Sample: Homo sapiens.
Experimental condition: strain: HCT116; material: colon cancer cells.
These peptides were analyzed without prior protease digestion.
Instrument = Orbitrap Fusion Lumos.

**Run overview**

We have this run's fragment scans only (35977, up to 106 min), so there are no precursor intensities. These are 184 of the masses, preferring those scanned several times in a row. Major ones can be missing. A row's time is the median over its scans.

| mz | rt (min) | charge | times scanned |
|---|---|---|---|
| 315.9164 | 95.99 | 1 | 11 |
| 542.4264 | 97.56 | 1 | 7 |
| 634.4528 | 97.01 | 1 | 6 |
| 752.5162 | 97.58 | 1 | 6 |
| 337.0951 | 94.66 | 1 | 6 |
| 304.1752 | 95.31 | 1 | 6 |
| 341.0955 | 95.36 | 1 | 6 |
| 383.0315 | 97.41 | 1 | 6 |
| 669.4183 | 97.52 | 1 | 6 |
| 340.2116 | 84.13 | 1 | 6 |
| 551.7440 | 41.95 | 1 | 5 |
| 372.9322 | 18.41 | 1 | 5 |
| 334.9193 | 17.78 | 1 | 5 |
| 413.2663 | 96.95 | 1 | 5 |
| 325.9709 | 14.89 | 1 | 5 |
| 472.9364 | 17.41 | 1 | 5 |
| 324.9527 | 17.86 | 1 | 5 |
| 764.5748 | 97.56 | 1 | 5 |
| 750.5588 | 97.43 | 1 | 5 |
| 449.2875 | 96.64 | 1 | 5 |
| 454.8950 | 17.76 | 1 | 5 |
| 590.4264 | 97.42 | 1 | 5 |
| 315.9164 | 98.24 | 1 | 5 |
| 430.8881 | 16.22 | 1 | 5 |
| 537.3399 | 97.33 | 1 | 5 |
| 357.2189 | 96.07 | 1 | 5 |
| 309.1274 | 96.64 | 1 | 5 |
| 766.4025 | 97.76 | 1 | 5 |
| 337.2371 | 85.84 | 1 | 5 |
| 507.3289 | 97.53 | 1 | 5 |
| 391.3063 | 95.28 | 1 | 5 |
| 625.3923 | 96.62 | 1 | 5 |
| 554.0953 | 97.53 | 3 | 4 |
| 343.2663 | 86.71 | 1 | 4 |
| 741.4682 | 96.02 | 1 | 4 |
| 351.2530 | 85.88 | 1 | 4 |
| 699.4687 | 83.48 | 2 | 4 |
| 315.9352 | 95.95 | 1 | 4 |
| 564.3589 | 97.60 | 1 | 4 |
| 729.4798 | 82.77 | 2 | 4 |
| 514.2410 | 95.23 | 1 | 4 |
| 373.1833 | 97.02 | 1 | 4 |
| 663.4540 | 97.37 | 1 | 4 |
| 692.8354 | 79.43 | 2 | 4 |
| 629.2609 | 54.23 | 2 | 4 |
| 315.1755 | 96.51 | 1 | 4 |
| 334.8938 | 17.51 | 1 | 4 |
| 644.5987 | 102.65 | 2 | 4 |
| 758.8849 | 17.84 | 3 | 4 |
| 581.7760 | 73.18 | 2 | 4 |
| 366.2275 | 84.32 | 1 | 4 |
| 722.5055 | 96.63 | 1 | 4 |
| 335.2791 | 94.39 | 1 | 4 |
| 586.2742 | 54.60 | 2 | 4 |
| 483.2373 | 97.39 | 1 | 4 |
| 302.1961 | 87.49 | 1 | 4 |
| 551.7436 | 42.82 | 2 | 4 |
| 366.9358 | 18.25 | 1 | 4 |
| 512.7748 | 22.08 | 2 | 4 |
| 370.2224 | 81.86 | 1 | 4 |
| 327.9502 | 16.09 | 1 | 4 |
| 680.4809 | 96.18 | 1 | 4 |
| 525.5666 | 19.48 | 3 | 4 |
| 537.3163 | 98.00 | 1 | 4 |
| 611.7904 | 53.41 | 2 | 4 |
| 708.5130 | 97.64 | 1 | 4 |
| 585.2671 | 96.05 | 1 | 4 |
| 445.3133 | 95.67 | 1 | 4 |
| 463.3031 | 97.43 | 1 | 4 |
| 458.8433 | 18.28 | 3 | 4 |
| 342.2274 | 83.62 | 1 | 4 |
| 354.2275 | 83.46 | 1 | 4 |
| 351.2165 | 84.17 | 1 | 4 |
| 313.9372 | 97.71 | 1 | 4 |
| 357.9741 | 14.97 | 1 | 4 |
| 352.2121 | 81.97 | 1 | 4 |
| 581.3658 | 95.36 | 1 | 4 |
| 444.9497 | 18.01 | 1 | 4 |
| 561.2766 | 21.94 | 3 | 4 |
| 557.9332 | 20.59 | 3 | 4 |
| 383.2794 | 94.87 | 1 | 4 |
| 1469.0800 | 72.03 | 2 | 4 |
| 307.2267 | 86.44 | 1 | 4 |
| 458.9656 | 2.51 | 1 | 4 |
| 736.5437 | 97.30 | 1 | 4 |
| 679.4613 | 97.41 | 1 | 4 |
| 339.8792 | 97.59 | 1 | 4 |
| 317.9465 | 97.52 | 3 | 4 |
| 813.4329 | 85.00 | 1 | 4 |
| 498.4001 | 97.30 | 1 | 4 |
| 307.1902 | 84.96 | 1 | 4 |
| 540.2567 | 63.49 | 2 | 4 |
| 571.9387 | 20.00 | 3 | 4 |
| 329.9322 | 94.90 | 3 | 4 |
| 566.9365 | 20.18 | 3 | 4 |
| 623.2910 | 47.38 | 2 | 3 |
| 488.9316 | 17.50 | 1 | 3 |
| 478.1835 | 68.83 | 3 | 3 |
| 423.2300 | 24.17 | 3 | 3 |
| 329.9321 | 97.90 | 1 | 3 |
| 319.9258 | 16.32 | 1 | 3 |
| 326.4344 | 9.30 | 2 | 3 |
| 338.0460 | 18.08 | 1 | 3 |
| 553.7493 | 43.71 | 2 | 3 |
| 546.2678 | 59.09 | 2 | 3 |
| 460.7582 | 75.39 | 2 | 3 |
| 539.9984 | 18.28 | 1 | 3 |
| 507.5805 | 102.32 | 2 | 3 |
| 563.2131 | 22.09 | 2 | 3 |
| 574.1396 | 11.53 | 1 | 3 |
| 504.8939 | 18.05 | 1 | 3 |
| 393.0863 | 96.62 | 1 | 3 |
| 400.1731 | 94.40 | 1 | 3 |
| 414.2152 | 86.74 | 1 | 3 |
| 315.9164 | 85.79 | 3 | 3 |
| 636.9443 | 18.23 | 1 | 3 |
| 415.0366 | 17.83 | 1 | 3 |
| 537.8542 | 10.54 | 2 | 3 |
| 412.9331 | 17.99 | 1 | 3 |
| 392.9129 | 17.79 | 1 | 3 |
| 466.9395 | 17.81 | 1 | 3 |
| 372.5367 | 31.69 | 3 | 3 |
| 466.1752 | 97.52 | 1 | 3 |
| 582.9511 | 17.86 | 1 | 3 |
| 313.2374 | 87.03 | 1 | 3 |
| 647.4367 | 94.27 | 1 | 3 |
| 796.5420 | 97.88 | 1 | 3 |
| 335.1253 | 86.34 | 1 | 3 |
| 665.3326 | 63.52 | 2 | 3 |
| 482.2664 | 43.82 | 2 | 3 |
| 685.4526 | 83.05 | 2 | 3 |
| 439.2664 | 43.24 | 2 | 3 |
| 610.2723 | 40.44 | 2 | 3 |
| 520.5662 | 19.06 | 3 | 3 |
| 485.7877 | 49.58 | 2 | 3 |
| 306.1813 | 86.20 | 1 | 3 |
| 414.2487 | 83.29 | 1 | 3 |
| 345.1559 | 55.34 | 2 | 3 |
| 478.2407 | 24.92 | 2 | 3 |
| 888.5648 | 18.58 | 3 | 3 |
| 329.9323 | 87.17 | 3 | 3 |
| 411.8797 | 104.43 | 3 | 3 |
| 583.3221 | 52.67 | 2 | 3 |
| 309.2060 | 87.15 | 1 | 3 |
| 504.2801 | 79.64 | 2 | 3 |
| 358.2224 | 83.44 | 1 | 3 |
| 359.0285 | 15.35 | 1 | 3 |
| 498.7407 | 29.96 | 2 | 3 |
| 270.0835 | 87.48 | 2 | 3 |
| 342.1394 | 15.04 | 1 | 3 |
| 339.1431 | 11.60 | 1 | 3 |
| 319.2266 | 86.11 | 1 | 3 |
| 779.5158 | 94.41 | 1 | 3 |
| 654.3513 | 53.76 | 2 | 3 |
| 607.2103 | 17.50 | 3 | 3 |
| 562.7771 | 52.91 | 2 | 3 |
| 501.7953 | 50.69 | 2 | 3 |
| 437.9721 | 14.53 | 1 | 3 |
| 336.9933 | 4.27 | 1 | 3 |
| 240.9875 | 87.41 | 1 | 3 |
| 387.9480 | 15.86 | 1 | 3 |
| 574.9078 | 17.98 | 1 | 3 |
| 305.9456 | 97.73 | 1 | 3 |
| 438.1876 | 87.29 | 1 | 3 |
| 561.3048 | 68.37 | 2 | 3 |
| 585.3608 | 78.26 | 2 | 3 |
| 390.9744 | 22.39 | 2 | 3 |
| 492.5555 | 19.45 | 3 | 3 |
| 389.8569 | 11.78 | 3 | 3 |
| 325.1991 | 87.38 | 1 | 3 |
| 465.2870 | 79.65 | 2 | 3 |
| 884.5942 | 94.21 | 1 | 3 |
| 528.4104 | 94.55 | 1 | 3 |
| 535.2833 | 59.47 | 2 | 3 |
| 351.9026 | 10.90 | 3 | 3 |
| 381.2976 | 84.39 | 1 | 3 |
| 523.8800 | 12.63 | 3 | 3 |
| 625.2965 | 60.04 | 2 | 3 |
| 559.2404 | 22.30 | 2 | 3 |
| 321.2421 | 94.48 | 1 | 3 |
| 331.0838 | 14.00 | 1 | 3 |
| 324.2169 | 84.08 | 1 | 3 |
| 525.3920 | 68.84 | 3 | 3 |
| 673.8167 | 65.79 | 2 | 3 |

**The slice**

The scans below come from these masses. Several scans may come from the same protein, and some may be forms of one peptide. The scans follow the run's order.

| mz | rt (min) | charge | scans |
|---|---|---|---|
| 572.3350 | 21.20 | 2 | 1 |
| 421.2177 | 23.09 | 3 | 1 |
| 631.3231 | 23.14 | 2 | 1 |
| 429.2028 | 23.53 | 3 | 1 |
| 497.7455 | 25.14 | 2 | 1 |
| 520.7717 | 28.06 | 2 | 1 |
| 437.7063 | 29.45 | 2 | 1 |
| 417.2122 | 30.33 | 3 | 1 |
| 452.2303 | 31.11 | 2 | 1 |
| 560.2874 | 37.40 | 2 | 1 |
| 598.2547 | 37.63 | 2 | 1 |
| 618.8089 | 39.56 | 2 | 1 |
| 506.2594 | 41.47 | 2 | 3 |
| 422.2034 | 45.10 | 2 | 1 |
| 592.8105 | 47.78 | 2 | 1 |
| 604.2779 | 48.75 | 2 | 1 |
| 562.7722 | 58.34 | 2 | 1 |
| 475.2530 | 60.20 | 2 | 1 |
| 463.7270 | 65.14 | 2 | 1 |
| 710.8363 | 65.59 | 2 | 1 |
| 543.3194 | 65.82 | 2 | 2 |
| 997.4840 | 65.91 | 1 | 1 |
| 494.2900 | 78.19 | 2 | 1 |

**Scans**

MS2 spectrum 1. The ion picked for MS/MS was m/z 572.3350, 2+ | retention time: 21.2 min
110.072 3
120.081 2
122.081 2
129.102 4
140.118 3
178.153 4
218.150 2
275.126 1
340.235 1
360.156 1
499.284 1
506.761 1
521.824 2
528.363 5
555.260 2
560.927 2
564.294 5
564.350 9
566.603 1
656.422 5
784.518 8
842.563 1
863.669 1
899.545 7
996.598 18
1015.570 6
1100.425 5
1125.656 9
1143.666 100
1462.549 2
Fragment annotation: 120.081 F immonium, 129.102 y1-H2O+, 360.156 b3+, 499.284 b8++, 528.363 y4+, 656.422 y5+, 784.518 y6+, 899.545 y7+, 996.598 y8+, 1143.666 parent+
Assignment: FPDKQPRKK
Conf.: very high
From: Protein S100-A4 (S100A4, P26447)

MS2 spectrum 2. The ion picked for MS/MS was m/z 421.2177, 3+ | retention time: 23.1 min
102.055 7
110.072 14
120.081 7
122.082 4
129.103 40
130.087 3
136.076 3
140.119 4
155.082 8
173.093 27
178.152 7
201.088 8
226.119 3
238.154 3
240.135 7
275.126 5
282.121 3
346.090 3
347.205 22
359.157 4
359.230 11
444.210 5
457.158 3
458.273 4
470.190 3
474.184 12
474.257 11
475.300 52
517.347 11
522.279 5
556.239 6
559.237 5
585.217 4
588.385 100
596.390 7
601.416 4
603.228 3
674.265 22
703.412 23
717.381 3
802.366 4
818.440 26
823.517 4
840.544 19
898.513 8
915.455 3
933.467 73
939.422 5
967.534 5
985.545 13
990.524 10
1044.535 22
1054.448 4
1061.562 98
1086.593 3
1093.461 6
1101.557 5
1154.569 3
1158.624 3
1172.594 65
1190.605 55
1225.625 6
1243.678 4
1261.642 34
Fragment annotation: 102.055 E immonium, 173.093 a2+, 201.088 b2+, 238.154 y4++, 346.090 DDD internal, 347.205 y3+, 359.157 KDD internal, 444.210 b4+, 458.273 y4-NH3+, 474.184 KDDD internal, 475.300 y4+, 522.279 y9-H2O++, 559.237 b5+, 588.385 y5+, 674.265 b6+, 703.412 y6+, 818.440 y7+, 933.467 y8+, 1044.535 y9-NH3+, 1061.562 y9+, 1172.594 b10+, 1190.605 y10+, 1261.642 parent+
Assignment: AEKDDDLKRTA
Conf.: very high
From: Golgin subfamily A member 4 (GOLGA4, Q13439)

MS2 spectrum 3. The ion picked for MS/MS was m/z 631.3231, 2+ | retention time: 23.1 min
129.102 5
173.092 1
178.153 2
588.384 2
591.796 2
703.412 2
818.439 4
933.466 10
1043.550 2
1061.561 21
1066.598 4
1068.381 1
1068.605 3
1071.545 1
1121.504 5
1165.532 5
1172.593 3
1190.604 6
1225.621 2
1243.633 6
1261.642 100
The same neutral mass as scan 2, at another charge and at about the same time. Shared peaks include scan 2's b10+, y5+, y6+, y7+, y8+, y9+ and y10+.
Fragment annotation: 173.092 a2+, 588.384 y5+, 703.412 y6+, 818.439 y7+, 933.466 y8+, 1043.550 y9-H2O+, 1061.561 y9+, 1071.545 b9+, 1172.593 b10+, 1190.604 y10+, 1261.642 parent+
Assignment: AEKDDDLKRTA
Conf.: very high
From: Golgin subfamily A member 4 (GOLGA4, Q13439)

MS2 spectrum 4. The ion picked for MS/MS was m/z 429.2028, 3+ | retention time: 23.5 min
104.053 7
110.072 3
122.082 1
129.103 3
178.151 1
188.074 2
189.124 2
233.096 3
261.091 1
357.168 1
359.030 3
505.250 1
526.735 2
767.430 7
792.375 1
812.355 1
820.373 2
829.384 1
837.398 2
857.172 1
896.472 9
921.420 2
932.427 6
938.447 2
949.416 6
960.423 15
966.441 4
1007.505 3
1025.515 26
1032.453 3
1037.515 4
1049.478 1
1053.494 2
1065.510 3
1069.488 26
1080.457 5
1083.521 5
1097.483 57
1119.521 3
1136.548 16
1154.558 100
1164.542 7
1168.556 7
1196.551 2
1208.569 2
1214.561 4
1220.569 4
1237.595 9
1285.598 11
Fragment annotation: 104.053 M immonium, 110.072 H immonium, 189.124 y2+, 233.096 a2+, 261.091 b2+, 767.430 y6+, 896.472 y7+, 932.427 a7+, 960.423 b7+, 1007.505 y8-H2O+, 1025.515 y8+, 1069.488 a8+, 1080.457 b8-NH3+, 1097.483 b8+, 1136.548 y9-H2O+, 1154.558 y9+, 1168.556 a9+, 1196.551 b9+, 1285.598 parent+
Assignment: MEEERREHVA
Conf.: very high
From: Septin-7 (SEPTIN7, Q16181)

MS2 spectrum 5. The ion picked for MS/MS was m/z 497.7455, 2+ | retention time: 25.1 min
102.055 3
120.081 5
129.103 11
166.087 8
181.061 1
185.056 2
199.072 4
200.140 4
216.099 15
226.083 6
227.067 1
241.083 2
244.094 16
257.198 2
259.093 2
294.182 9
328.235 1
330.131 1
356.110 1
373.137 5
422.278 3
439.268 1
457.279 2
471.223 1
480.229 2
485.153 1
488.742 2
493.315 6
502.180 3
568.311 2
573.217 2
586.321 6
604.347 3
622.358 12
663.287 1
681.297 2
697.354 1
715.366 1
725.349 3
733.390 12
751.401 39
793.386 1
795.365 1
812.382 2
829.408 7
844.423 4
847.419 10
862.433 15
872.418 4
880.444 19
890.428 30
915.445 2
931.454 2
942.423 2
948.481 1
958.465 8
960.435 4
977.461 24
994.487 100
Fragment annotation: 102.055 E immonium, 120.081 F immonium, 166.087 y1+, 200.140 AK internal, 216.099 a2+, 226.083 b2-H2O+, 227.067 b2-NH3+, 241.083 EE-H2O internal, 244.094 b2+, 257.198 KK internal, 259.093 EE internal, 294.182 y2+, 328.235 AKK internal, 330.131 EEA internal, 356.110 b3-NH3+, 373.137 b3+, 422.278 y3+, 457.279 EAKK internal, 485.153 b4-NH3+, 488.742 parent-H2O++, 493.315 y4+, 502.180 b4+, 573.217 b5+, 604.347 y5-H2O+, 622.358 y5+, 733.390 y6-H2O+, 751.401 y6+, 812.382 b7-NH3+, 829.408 b7+, 862.433 y7-H2O+, 880.444 y7+, 994.487 parent+
Assignment: NEEEAKKF
Conf.: very high
From: Actin nucleation-promoting factor WASL (WASL, O00401)

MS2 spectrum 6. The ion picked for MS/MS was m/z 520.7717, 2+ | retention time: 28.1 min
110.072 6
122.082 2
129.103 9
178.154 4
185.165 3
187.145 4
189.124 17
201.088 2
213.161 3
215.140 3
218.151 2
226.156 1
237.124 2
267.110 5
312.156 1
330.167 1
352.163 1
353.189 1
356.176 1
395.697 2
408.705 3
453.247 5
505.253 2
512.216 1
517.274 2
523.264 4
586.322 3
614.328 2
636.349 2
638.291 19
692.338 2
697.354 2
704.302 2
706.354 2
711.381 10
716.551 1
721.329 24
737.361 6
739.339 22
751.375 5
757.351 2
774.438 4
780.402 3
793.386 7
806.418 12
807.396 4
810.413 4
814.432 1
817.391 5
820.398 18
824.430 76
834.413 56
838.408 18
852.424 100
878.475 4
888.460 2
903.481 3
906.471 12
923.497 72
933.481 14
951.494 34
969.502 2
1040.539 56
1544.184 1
Fragment annotation: 110.072 H immonium, 185.165 LV-CO internal, 187.145 TL-CO internal, 189.124 y2+, 213.161 LV internal, 215.140 TL internal, 267.110 b2+, 312.156 DTL-H2O internal, 330.167 DTL internal, 505.253 b4-H2O+, 523.264 b4+, 638.291 b5+, 721.329 b6-H2O+, 739.339 b6+, 774.438 y7+, 824.430 a7+, 834.413 b7-H2O+, 852.424 b7+, 903.481 y8+, 923.497 a8+, 933.481 b8-H2O+, 951.494 b8+, 1040.539 parent+
Assignment: HEKQDTLVA
Conf.: very high
From: RUN and FYVE domain-containing protein 1 (RUFY1, Q96T51)

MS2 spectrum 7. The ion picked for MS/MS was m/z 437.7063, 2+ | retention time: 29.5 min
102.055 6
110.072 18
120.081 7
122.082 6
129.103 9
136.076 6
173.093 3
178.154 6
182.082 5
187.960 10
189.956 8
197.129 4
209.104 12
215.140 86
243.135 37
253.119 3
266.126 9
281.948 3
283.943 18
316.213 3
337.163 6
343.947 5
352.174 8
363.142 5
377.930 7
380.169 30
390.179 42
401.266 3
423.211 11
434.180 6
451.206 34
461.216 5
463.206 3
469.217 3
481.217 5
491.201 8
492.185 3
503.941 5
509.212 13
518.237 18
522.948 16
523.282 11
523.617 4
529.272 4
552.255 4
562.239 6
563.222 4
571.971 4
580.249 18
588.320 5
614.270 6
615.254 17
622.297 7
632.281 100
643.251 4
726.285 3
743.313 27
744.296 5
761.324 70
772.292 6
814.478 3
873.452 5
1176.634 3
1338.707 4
Fragment annotation: 102.055 E immonium, 110.072 H immonium, 136.076 Y immonium, 182.082 y1+, 209.104 AH internal, 215.140 a2+, 243.135 b2+, 253.119 y2+, 266.126 GAH internal, 337.163 GAHA internal, 380.169 NGAH internal, 390.179 y3+, 461.216 y4+, 518.237 y5+, 615.254 y6-NH3+, 622.297 b6+, 632.281 y6+, 743.313 y7-H2O+, 744.296 y7-NH3+, 761.324 y7+
Assignment: LENGAHAY
Conf.: very high
From: DNA (cytosine-5)-methyltransferase 1 (DNMT1, P26358)

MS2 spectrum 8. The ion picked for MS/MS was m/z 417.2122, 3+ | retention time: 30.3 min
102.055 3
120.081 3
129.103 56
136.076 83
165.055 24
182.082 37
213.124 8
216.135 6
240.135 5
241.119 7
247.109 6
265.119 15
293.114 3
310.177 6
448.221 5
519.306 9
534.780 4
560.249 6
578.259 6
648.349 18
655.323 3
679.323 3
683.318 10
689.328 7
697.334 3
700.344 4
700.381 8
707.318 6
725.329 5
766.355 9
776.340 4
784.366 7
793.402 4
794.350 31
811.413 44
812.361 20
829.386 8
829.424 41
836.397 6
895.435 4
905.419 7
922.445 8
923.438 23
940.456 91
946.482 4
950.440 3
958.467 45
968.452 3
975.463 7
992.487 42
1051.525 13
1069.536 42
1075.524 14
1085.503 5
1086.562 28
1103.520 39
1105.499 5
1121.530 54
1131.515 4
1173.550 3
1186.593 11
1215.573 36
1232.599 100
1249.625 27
Fragment annotation: 102.055 E immonium, 120.081 F immonium, 136.076 Y immonium, 182.082 y1+, 216.135 SK internal, 240.135 b2-H2O+, 241.119 b2-NH3+, 265.119 EY-CO internal, 293.114 EY internal, 310.177 y2+, 519.306 RFSK internal, 534.780 b8++, 578.259 EYER internal, 689.328 b5-NH3+, 700.381 y5+, 811.413 y6-H2O+, 829.424 y6+, 836.397 b6-NH3+, 922.445 b7-H2O+, 923.438 b7-NH3+, 940.456 b7+, 975.463 y7-NH3+, 992.487 y7+, 1051.525 b8-NH3+, 1103.520 y8-H2O+, 1121.530 y8+, 1249.625 parent+
Assignment: KEYERFSKY
Conf.: very high
From: ATP-dependent RNA helicase DDX39A (DDX39A, O00148) (or a close relative)

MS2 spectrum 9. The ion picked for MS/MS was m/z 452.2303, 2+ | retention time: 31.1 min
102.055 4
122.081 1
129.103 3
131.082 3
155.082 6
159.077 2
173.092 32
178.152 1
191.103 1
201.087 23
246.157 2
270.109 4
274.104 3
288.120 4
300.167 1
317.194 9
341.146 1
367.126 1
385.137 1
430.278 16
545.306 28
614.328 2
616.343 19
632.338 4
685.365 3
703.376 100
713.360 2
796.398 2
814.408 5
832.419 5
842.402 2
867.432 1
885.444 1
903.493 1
Fragment annotation: 102.055 E immonium, 131.082 SA-CO internal, 159.077 SA internal, 173.092 a2+, 201.087 b2+, 246.157 y2+, 270.109 b3-H2O+, 274.104 SAD internal, 288.120 b3+, 300.167 y3-NH3+, 317.194 y3+, 341.146 b4-H2O+, 430.278 y4+, 545.306 y5+, 616.343 y6+, 685.365 y7-H2O+, 703.376 y7+, 796.398 b8-H2O+, 814.408 b8+, 832.419 y8+
Assignment: AESADIARA
Conf.: very high
From: SAC3 domain-containing protein 1 (SAC3D1, A6NKF1)

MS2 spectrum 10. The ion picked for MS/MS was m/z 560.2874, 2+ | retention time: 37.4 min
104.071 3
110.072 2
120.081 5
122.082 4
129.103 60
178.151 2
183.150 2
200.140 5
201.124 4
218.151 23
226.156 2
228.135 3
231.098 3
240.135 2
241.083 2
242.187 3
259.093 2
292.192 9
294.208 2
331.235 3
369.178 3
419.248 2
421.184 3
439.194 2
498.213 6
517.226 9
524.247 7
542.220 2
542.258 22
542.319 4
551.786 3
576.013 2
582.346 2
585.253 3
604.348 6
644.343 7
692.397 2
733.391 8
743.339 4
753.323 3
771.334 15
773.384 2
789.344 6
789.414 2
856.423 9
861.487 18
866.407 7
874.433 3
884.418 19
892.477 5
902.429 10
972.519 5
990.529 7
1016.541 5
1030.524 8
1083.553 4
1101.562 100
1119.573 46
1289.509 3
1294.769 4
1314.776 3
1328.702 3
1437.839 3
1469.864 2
Fragment annotation: 200.140 y2-H2O+, 201.124 y2-NH3+, 218.151 y2+, 231.098 a2+, 241.083 b2-H2O+, 259.093 b2+, 331.235 y3+, 369.178 b3-H2O+, 585.253 b5-H2O+, 604.348 y5+, 733.391 y6+, 771.334 b6-H2O+, 789.344 b6+, 861.487 y7+, 874.433 a7+, 884.418 b7-H2O+, 902.429 b7+, 972.519 y8-H2O+, 990.529 y8+, 1030.524 b8+, 1119.573 parent+
Assignment: EEKESWIKA
Conf.: very high
From: Pleckstrin homology domain-containing family O member 2 (PLEKHO2, Q8TD55)

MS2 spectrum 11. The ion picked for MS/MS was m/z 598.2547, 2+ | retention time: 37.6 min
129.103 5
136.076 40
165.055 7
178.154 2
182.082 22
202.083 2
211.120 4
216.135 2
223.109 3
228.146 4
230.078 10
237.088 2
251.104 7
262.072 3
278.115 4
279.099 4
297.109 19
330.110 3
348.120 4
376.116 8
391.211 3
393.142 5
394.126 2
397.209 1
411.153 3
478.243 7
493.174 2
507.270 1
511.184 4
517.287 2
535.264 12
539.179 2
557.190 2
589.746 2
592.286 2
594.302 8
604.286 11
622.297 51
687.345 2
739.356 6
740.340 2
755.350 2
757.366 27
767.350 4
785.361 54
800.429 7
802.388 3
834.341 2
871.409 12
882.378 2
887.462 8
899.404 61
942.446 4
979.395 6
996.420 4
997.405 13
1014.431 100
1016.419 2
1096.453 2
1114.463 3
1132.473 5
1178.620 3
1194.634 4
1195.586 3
Fragment annotation: 136.076 Y immonium, 182.082 y1+, 202.083 ND-CO internal, 211.120 b2-NH3+, 223.109 YS-CO internal, 228.146 b2+, 230.078 ND internal, 251.104 YS internal, 278.115 YN internal, 279.099 y2-H2O+, 297.109 y2+, 391.211 b3+, 393.142 y3-H2O+, 394.126 y3-NH3+, 411.153 y3+, 478.243 b4+, 507.270 a5+, 535.264 b5+, 557.190 y4-NH3+, 589.746 parent-NH3++, 594.302 a6+, 604.286 b6-H2O+, 622.297 b6+, 757.366 a7+, 767.350 b7-H2O+, 785.361 b7+, 871.409 a8+, 882.378 b8-NH3+, 899.404 b8+, 996.420 b9-H2O+, 997.405 b9-NH3+, 1014.431 b9+
Assignment: ARYSGSYNDY
Conf.: very high
From: RNA-binding protein 14 (RBM14, Q96PK6)

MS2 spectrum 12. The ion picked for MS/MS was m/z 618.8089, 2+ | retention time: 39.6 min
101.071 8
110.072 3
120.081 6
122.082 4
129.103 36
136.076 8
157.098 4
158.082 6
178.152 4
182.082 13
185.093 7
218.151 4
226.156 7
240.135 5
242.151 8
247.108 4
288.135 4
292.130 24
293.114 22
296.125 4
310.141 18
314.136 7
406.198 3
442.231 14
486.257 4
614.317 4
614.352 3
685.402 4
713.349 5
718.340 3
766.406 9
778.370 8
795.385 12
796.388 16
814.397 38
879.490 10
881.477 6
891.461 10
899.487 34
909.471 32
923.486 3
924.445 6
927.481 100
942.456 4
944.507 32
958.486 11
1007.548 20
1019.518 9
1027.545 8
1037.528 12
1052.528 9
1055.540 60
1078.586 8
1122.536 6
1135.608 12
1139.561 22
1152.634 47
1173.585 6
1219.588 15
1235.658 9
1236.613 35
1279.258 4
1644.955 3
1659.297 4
Fragment annotation: 101.071 Q immonium, 136.076 Y immonium, 157.098 a2+, 182.082 y1+, 185.093 b2+, 226.156 KP internal, 242.151 LQ internal, 292.130 y2-H2O+, 293.114 y2-NH3+, 296.125 b3-H2O+, 310.141 y2+, 314.136 b3+, 406.198 y3-NH3+, 442.231 b4+, 486.257 PSSTL internal, 614.317 PSSTLQ internal, 713.349 b7+, 778.370 y7-NH3+, 795.385 y7+, 796.388 b8-H2O+, 814.397 b8+, 899.487 a9+, 909.471 b9-H2O+, 923.486 y8+, 927.481 b9+, 1027.545 a10+, 1037.528 b10-H2O+, 1052.528 y9+, 1055.540 b10+, 1122.536 y10-NH3+, 1139.561 y10+, 1236.613 parent+
Assignment: PSEKPSSTLQY
Conf.: very high
From: B-cell CLL/lymphoma 9-like protein (BCL9L, Q86UU0)

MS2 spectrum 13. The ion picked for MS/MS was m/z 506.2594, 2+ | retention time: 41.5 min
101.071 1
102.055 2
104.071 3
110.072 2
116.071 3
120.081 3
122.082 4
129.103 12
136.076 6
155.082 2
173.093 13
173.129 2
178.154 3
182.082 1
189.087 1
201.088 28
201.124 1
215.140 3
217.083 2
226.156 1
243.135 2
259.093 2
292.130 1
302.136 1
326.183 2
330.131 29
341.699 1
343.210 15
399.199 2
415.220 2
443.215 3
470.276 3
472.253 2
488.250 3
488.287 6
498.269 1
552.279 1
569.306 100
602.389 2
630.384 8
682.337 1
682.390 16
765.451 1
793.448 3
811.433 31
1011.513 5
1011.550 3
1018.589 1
Fragment annotation: 102.055 E immonium, 116.071 y1+, 173.093 a2+, 201.088 b2+, 215.140 EL-CO internal, 243.135 EL internal, 259.093 EE internal, 302.136 a3+, 330.131 b3+, 341.699 y6++, 415.220 a4+, 443.215 b4+, 552.279 y5-NH3+, 569.306 y5+, 682.390 y6+, 811.433 y7+, 1011.513 parent+
Assignment: AEELEAPRP
Conf.: very high
From: Anoctamin-8 (ANO8, Q9HCE9)

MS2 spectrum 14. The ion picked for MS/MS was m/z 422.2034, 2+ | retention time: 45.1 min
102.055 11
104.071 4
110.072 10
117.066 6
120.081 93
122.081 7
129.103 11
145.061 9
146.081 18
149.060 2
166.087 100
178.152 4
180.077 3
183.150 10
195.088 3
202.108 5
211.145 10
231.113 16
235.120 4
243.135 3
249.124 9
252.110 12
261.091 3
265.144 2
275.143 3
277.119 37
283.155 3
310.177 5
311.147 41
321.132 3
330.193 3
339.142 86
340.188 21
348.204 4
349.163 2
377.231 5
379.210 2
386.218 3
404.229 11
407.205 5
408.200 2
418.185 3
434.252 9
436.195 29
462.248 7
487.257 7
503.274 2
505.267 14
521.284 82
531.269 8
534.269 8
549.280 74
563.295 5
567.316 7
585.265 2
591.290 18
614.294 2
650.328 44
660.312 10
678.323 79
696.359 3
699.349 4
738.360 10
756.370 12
Fragment annotation: 102.055 E immonium, 110.072 H immonium, 117.066 a2+, 120.081 F immonium, 145.061 b2+, 166.087 y1+, 183.150 PL-CO internal, 195.088 GH internal, 211.145 PL internal, 235.120 HP internal, 243.135 LE internal, 252.110 GGH internal, 275.143 b6++, 277.119 y2-H2O+, 311.147 a4+, 321.132 b4-H2O+, 339.142 b4+, 340.188 PLE internal, 348.204 HPL internal, 349.163 GGHP internal, 408.200 a5+, 418.185 b5-H2O+, 436.195 b5+, 487.257 y4-H2O+, 505.267 y4+, 521.284 a6+, 531.269 b6-H2O+, 549.280 b6+, 650.328 a7+, 660.312 b7-H2O+, 678.323 b7+, 699.349 y6+, 738.360 y7-H2O+, 756.370 y7+
Assignment: SGGHPLEF
Conf.: very high
From: UV excision repair protein RAD23 homolog B (RAD23B, P54727)

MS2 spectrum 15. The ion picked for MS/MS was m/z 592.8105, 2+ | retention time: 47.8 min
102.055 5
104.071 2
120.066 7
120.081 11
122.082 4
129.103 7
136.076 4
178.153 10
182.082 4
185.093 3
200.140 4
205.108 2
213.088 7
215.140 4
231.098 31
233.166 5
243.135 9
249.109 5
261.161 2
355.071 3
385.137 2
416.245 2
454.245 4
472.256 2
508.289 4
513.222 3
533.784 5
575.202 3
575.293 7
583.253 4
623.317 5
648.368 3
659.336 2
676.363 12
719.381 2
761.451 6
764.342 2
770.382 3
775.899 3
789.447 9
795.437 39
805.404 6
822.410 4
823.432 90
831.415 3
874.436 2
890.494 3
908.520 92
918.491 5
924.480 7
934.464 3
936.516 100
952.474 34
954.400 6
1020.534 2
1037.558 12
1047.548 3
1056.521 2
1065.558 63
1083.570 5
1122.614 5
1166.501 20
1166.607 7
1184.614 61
Fragment annotation: 102.055 y1-H2O+, 120.066 y1+, 120.081 F immonium, 136.076 Y immonium, 215.140 IE-CO internal, 231.098 y2-H2O+, 233.166 FI-CO internal, 243.135 IE internal, 249.109 y2+, 261.161 FI internal, 416.245 b3+, 648.368 a5+, 659.336 b5-NH3+, 676.363 b5+, 795.437 a6+, 823.432 b6+, 908.520 a7+, 936.516 b7+, 1037.558 a8+, 1047.548 b8-H2O+, 1056.521 y8+, 1065.558 b8+, 1184.614 parent+
Assignment: KRMPYFIET
Conf.: very high
From: DNA-directed RNA polymerase III subunit RPC7 (POLR3G, O15318)

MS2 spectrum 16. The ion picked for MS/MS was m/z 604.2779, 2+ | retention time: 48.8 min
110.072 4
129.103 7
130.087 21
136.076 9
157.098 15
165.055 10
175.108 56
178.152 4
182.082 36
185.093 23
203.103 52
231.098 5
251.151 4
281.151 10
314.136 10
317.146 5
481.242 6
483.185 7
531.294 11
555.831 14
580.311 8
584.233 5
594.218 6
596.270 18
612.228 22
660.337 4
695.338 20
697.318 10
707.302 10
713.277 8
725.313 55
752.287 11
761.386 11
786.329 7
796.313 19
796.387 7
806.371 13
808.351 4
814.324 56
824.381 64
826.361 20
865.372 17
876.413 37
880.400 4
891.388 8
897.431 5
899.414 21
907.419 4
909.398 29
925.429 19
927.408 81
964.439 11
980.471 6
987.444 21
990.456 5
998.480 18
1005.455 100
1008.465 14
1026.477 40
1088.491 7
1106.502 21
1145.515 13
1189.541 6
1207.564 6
Fragment annotation: 110.072 H immonium, 136.076 Y immonium, 175.108 a2+, 182.082 y1+, 185.093 b2-H2O+, 203.103 b2+, 231.098 TE internal, 251.151 HL internal, 281.151 y2+, 314.136 b3-H2O+, 481.242 TEHL internal, 483.185 DTEH internal, 531.294 y4+, 660.337 y5+, 761.386 y6+, 786.329 a7+, 796.313 b7-H2O+, 814.324 b7+, 876.413 y7+, 899.414 a8+, 909.398 b8-H2O+, 927.408 b8+, 987.444 y8-H2O+, 998.480 a9+, 1005.455 y8+, 1008.465 b9-H2O+, 1026.477 b9+, 1088.491 y9-H2O+, 1106.502 y9+
Assignment: TTEDTEHLVY
Conf.: very high
From: Kunitz-type protease inhibitor 1 (SPINT1, O43278)

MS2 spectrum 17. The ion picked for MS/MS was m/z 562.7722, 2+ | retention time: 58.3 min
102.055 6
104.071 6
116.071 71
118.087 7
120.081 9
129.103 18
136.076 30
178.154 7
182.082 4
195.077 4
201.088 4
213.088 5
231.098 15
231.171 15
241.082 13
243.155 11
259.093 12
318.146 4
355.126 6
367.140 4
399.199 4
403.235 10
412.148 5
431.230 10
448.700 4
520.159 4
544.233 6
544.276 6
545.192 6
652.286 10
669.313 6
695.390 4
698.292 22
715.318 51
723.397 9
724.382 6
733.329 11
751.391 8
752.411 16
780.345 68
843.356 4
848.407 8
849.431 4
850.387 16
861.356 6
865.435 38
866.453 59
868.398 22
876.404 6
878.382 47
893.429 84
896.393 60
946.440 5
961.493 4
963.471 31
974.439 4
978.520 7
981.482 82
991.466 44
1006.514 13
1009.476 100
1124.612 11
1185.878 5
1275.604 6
Fragment annotation: 102.055 a1+, 116.071 y1+, 120.081 F immonium, 136.076 Y immonium, 231.098 a2+, 241.082 b2-H2O+, 259.093 b2+, 355.126 b3-H2O+, 412.148 b4-H2O+, 448.700 b7++, 695.390 y5+, 715.318 b6-H2O+, 733.329 b6+, 752.411 y6+, 849.431 y7-NH3+, 866.453 y7+, 868.398 a7+, 878.382 b7-H2O+, 896.393 b7+, 981.482 a8+, 991.466 b8-H2O+, 1009.476 b8+
Assignment: EENGFRYIP
Conf.: very high
From: Autophagy protein 5 (ATG5, Q9H1Y0)

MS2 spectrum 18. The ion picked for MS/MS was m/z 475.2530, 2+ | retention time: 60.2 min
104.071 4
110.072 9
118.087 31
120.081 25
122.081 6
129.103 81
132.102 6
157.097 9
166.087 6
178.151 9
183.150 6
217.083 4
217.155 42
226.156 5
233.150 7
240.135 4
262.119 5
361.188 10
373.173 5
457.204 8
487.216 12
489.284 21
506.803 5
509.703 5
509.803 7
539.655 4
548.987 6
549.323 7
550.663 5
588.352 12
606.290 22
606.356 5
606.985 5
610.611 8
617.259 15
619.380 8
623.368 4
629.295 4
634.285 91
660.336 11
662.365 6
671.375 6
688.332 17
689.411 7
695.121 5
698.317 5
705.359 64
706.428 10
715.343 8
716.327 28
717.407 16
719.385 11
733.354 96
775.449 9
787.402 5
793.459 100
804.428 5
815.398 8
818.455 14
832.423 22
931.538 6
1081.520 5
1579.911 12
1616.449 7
Fragment annotation: 118.087 y1+, 120.081 F immonium, 217.083 a2+, 217.155 y2+, 361.188 NFV internal, 373.173 b3+, 487.216 b4+, 489.284 KNFV internal, 606.290 a5+, 617.259 b5-NH3+, 634.285 b5+, 705.359 a6+, 715.343 b6-H2O+, 716.327 b6-NH3+, 733.354 b6+, 804.428 a7+, 815.398 b7-NH3+, 832.423 b7+
Assignment: DEKNFVVV
Conf.: very high
From: UV excision repair protein RAD23 homolog B (RAD23B, P54727) (or a close relative)

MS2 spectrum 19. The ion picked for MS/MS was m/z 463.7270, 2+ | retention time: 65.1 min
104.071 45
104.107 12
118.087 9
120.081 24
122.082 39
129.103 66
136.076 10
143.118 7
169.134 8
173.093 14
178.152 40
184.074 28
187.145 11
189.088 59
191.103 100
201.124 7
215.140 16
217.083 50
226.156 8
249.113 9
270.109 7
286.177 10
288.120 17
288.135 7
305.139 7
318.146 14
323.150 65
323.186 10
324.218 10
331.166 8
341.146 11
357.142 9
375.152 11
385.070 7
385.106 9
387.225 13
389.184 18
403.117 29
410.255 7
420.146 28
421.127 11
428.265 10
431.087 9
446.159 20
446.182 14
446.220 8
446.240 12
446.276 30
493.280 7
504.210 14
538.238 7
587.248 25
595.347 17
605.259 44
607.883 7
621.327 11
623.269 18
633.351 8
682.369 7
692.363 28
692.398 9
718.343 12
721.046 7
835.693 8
Fragment annotation: 120.081 F immonium, 173.093 y2-H2O+, 189.088 a2+, 191.103 y2+, 217.083 b2+, 270.109 b3-H2O+, 286.177 y3-H2O+, 288.120 b3+, 357.142 b4-H2O+, 375.152 b4+, 387.225 y4-H2O+, 504.210 b5-H2O+, 605.259 b6-H2O+, 621.327 y6-H2O+, 623.269 b6+, 692.363 y7-H2O+, 718.343 b7-H2O+
Assignment: SEASFTLTA
Conf.: very high
From: A-kinase anchor protein 12 (AKAP12, Q02952)

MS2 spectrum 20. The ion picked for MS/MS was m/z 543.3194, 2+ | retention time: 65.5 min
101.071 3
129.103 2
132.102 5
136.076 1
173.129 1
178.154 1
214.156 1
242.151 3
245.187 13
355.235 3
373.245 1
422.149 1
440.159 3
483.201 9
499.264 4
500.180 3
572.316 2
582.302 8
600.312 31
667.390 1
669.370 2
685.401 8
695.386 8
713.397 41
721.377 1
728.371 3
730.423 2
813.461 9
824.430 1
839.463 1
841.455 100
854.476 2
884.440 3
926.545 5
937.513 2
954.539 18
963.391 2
Fragment annotation: 101.071 Q immonium, 132.102 y1+, 214.156 IQ-CO internal, 242.151 IQ internal, 245.187 y2+, 355.235 y3-H2O+, 373.245 y3+, 499.264 b4+, 572.316 a5+, 582.302 b5-H2O+, 600.312 b5+, 685.401 a6+, 695.386 b6-H2O+, 713.397 b6+, 813.461 a7+, 824.430 b7-NH3+, 841.455 b7+, 926.545 a8+, 937.513 b8-NH3+, 954.539 b8+
Assignment: RLNDTIQLL
Conf.: very high
From: E3 ubiquitin-protein ligase UHRF1 (UHRF1, Q96T88)

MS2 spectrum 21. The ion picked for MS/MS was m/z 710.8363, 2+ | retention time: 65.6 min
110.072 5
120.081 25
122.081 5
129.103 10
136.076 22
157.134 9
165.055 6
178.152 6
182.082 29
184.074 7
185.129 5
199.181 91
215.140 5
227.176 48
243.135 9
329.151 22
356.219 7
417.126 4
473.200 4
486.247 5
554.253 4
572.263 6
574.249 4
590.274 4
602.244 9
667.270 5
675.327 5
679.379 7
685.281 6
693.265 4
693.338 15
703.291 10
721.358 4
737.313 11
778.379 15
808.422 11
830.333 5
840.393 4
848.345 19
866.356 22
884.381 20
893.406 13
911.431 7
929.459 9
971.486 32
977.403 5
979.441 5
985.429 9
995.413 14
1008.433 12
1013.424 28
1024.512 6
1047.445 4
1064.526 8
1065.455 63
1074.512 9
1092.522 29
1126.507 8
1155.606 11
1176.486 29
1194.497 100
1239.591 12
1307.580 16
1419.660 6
Fragment annotation: 120.081 F immonium, 136.076 Y immonium, 182.082 y1+, 199.181 a2+, 215.140 LE-CO internal, 227.176 b2+, 243.135 LE internal, 329.151 y2+, 356.219 b3+, 417.126 EGDD internal, 721.358 y5+, 778.379 y6+, 893.406 y7+, 929.459 b9+, 1008.433 y8+, 1047.445 y9-H2O+, 1064.526 a10+, 1065.455 y9+, 1074.512 b10-H2O+, 1092.522 b10+, 1176.486 y10-H2O+, 1194.497 y10+, 1239.591 b11+, 1307.580 y11+
Assignment: LLEGDDGKTYFY
Conf.: very high
From: DNA (cytosine-5)-methyltransferase 1 (DNMT1, P26358)

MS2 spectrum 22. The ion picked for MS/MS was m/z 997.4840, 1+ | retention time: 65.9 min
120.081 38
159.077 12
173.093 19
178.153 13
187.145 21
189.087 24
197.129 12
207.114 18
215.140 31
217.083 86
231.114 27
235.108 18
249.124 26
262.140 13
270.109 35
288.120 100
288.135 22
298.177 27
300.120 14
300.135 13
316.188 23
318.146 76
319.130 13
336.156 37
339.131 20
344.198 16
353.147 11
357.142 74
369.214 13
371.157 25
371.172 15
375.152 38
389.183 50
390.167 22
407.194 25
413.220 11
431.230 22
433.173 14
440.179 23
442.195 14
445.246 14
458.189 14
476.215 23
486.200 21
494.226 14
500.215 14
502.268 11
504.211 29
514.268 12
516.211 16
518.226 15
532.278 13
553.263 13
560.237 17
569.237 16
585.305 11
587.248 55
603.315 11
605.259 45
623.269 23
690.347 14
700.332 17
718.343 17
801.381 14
Relative to scan 19, this peptide measures about 71.04 Da heavier. Shared peaks include scan 19's b2+, b3+, b4+ and b6+. Moved by the same mass: that scan's y2+ to 262.140 (y3+ here).
Fragment annotation: 120.081 F immonium, 189.087 a2+, 217.083 b2+, 262.140 y3+, 288.120 b3+, 298.177 TLT-H2O internal, 316.188 TLT internal, 318.146 SFT-H2O internal, 336.156 SFT internal, 375.152 b4+, 407.194 ASFT internal, 504.211 b5-H2O+, 605.259 b6-H2O+, 623.269 b6+, 718.343 b7-H2O+
Assignment: SEASFTLTAA
Conf.: very high
From: A-kinase anchor protein 12 (AKAP12, Q02952)

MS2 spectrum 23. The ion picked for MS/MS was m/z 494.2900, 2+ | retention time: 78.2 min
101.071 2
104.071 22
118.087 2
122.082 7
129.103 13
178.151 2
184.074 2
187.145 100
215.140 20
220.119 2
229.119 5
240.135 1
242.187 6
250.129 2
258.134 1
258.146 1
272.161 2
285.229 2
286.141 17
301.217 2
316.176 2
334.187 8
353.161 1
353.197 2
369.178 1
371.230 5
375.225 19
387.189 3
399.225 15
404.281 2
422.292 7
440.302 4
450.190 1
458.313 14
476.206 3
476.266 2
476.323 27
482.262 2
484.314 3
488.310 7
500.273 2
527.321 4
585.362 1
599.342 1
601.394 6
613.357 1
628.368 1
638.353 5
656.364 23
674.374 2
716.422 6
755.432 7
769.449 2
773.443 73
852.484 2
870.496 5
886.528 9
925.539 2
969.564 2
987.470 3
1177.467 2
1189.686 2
Fragment annotation: 118.087 y1+, 187.145 a2+, 215.140 b2+, 229.119 y2-H2O+, 240.135 KE-H2O internal, 242.187 LK internal, 258.146 KE internal, 272.161 b3+, 286.141 LGD internal, 369.178 b4-H2O+, 371.230 b7++, 375.225 y3+, 387.189 b4+, 399.225 LGDL internal, 482.262 b5-H2O+, 484.314 LLKE internal, 488.310 y4+, 500.273 b5+, 585.362 a6+, 601.394 y5+, 613.357 b6+, 716.422 y6+, 755.432 y7-H2O+, 773.443 y7+, 852.484 b8-H2O+, 870.496 b8+, 886.528 y8+
Assignment: TLGDLLKEV
Conf.: very high
From: Autophagy protein 5 (ATG5, Q9H1Y0)

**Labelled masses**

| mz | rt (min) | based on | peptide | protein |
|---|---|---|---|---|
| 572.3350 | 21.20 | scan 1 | FPDKQPRKK | S100A4 |
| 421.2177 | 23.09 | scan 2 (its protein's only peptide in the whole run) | AEKDDDLKRTA | GOLGA4 (rests on one peptide) |
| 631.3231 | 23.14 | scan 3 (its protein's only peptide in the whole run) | AEKDDDLKRTA | GOLGA4 (rests on one peptide) |
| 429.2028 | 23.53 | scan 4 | MEEERREHVA | SEPTIN7 |
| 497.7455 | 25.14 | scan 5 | NEEEAKKF | WASL |
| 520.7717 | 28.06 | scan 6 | HEKQDTLVA | RUFY1 |
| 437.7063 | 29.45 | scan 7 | LENGAHAY | DNMT1 |
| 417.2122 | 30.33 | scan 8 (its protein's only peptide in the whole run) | KEYERFSKY | DDX39A (or a close relative) (rests on one peptide) |
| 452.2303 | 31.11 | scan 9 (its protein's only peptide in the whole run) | AESADIARA | SAC3D1 (rests on one peptide) |
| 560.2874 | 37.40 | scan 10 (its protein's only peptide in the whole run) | EEKESWIKA | PLEKHO2 (rests on one peptide) |
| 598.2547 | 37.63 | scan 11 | ARYSGSYNDY | RBM14 |
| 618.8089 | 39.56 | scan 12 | PSEKPSSTLQY | BCL9L |
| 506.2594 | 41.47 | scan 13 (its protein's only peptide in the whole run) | AEELEAPRP | ANO8 (rests on one peptide) |
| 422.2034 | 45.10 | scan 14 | SGGHPLEF | RAD23B |
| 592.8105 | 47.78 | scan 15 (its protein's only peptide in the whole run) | KRMPYFIET | POLR3G (rests on one peptide) |
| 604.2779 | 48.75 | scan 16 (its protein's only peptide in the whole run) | TTEDTEHLVY | SPINT1 (rests on one peptide) |
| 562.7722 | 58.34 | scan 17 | EENGFRYIP | ATG5 |
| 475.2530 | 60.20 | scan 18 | DEKNFVVV | RAD23B (or a close relative) |
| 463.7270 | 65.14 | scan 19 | SEASFTLTA | AKAP12 |
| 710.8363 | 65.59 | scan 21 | LLEGDDGKTYFY | DNMT1 |
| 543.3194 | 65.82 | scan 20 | RLNDTIQLL | UHRF1 |
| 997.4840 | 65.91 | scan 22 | SEASFTLTAA | AKAP12 |
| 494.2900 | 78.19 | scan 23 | TLGDLLKEV | ATG5 |

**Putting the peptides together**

- Scans 7 and 21: 2 peptides of DNA (cytosine-5)-methyltransferase 1 (DNMT1, P26358). These scans cover residues 92-99 and 854-865 of its 1616 residues.
- Scans 14 and 18: 2 peptides of UV excision repair protein RAD23 homolog B (RAD23B, P54727). These scans cover residues 65-72 and 271-278 of its 409 residues. 1 of the peptides could also come from a close relative.
- Scans 17 and 23: 2 peptides of Autophagy protein 5 (ATG5, Q9H1Y0). These scans cover residues 178-186 and 214-222 of its 275 residues.
- Scans 19 and 22: 2 peptides of A-kinase anchor protein 12 (AKAP12, Q02952). These scans cover residues 1415-1424 of its 1782 residues.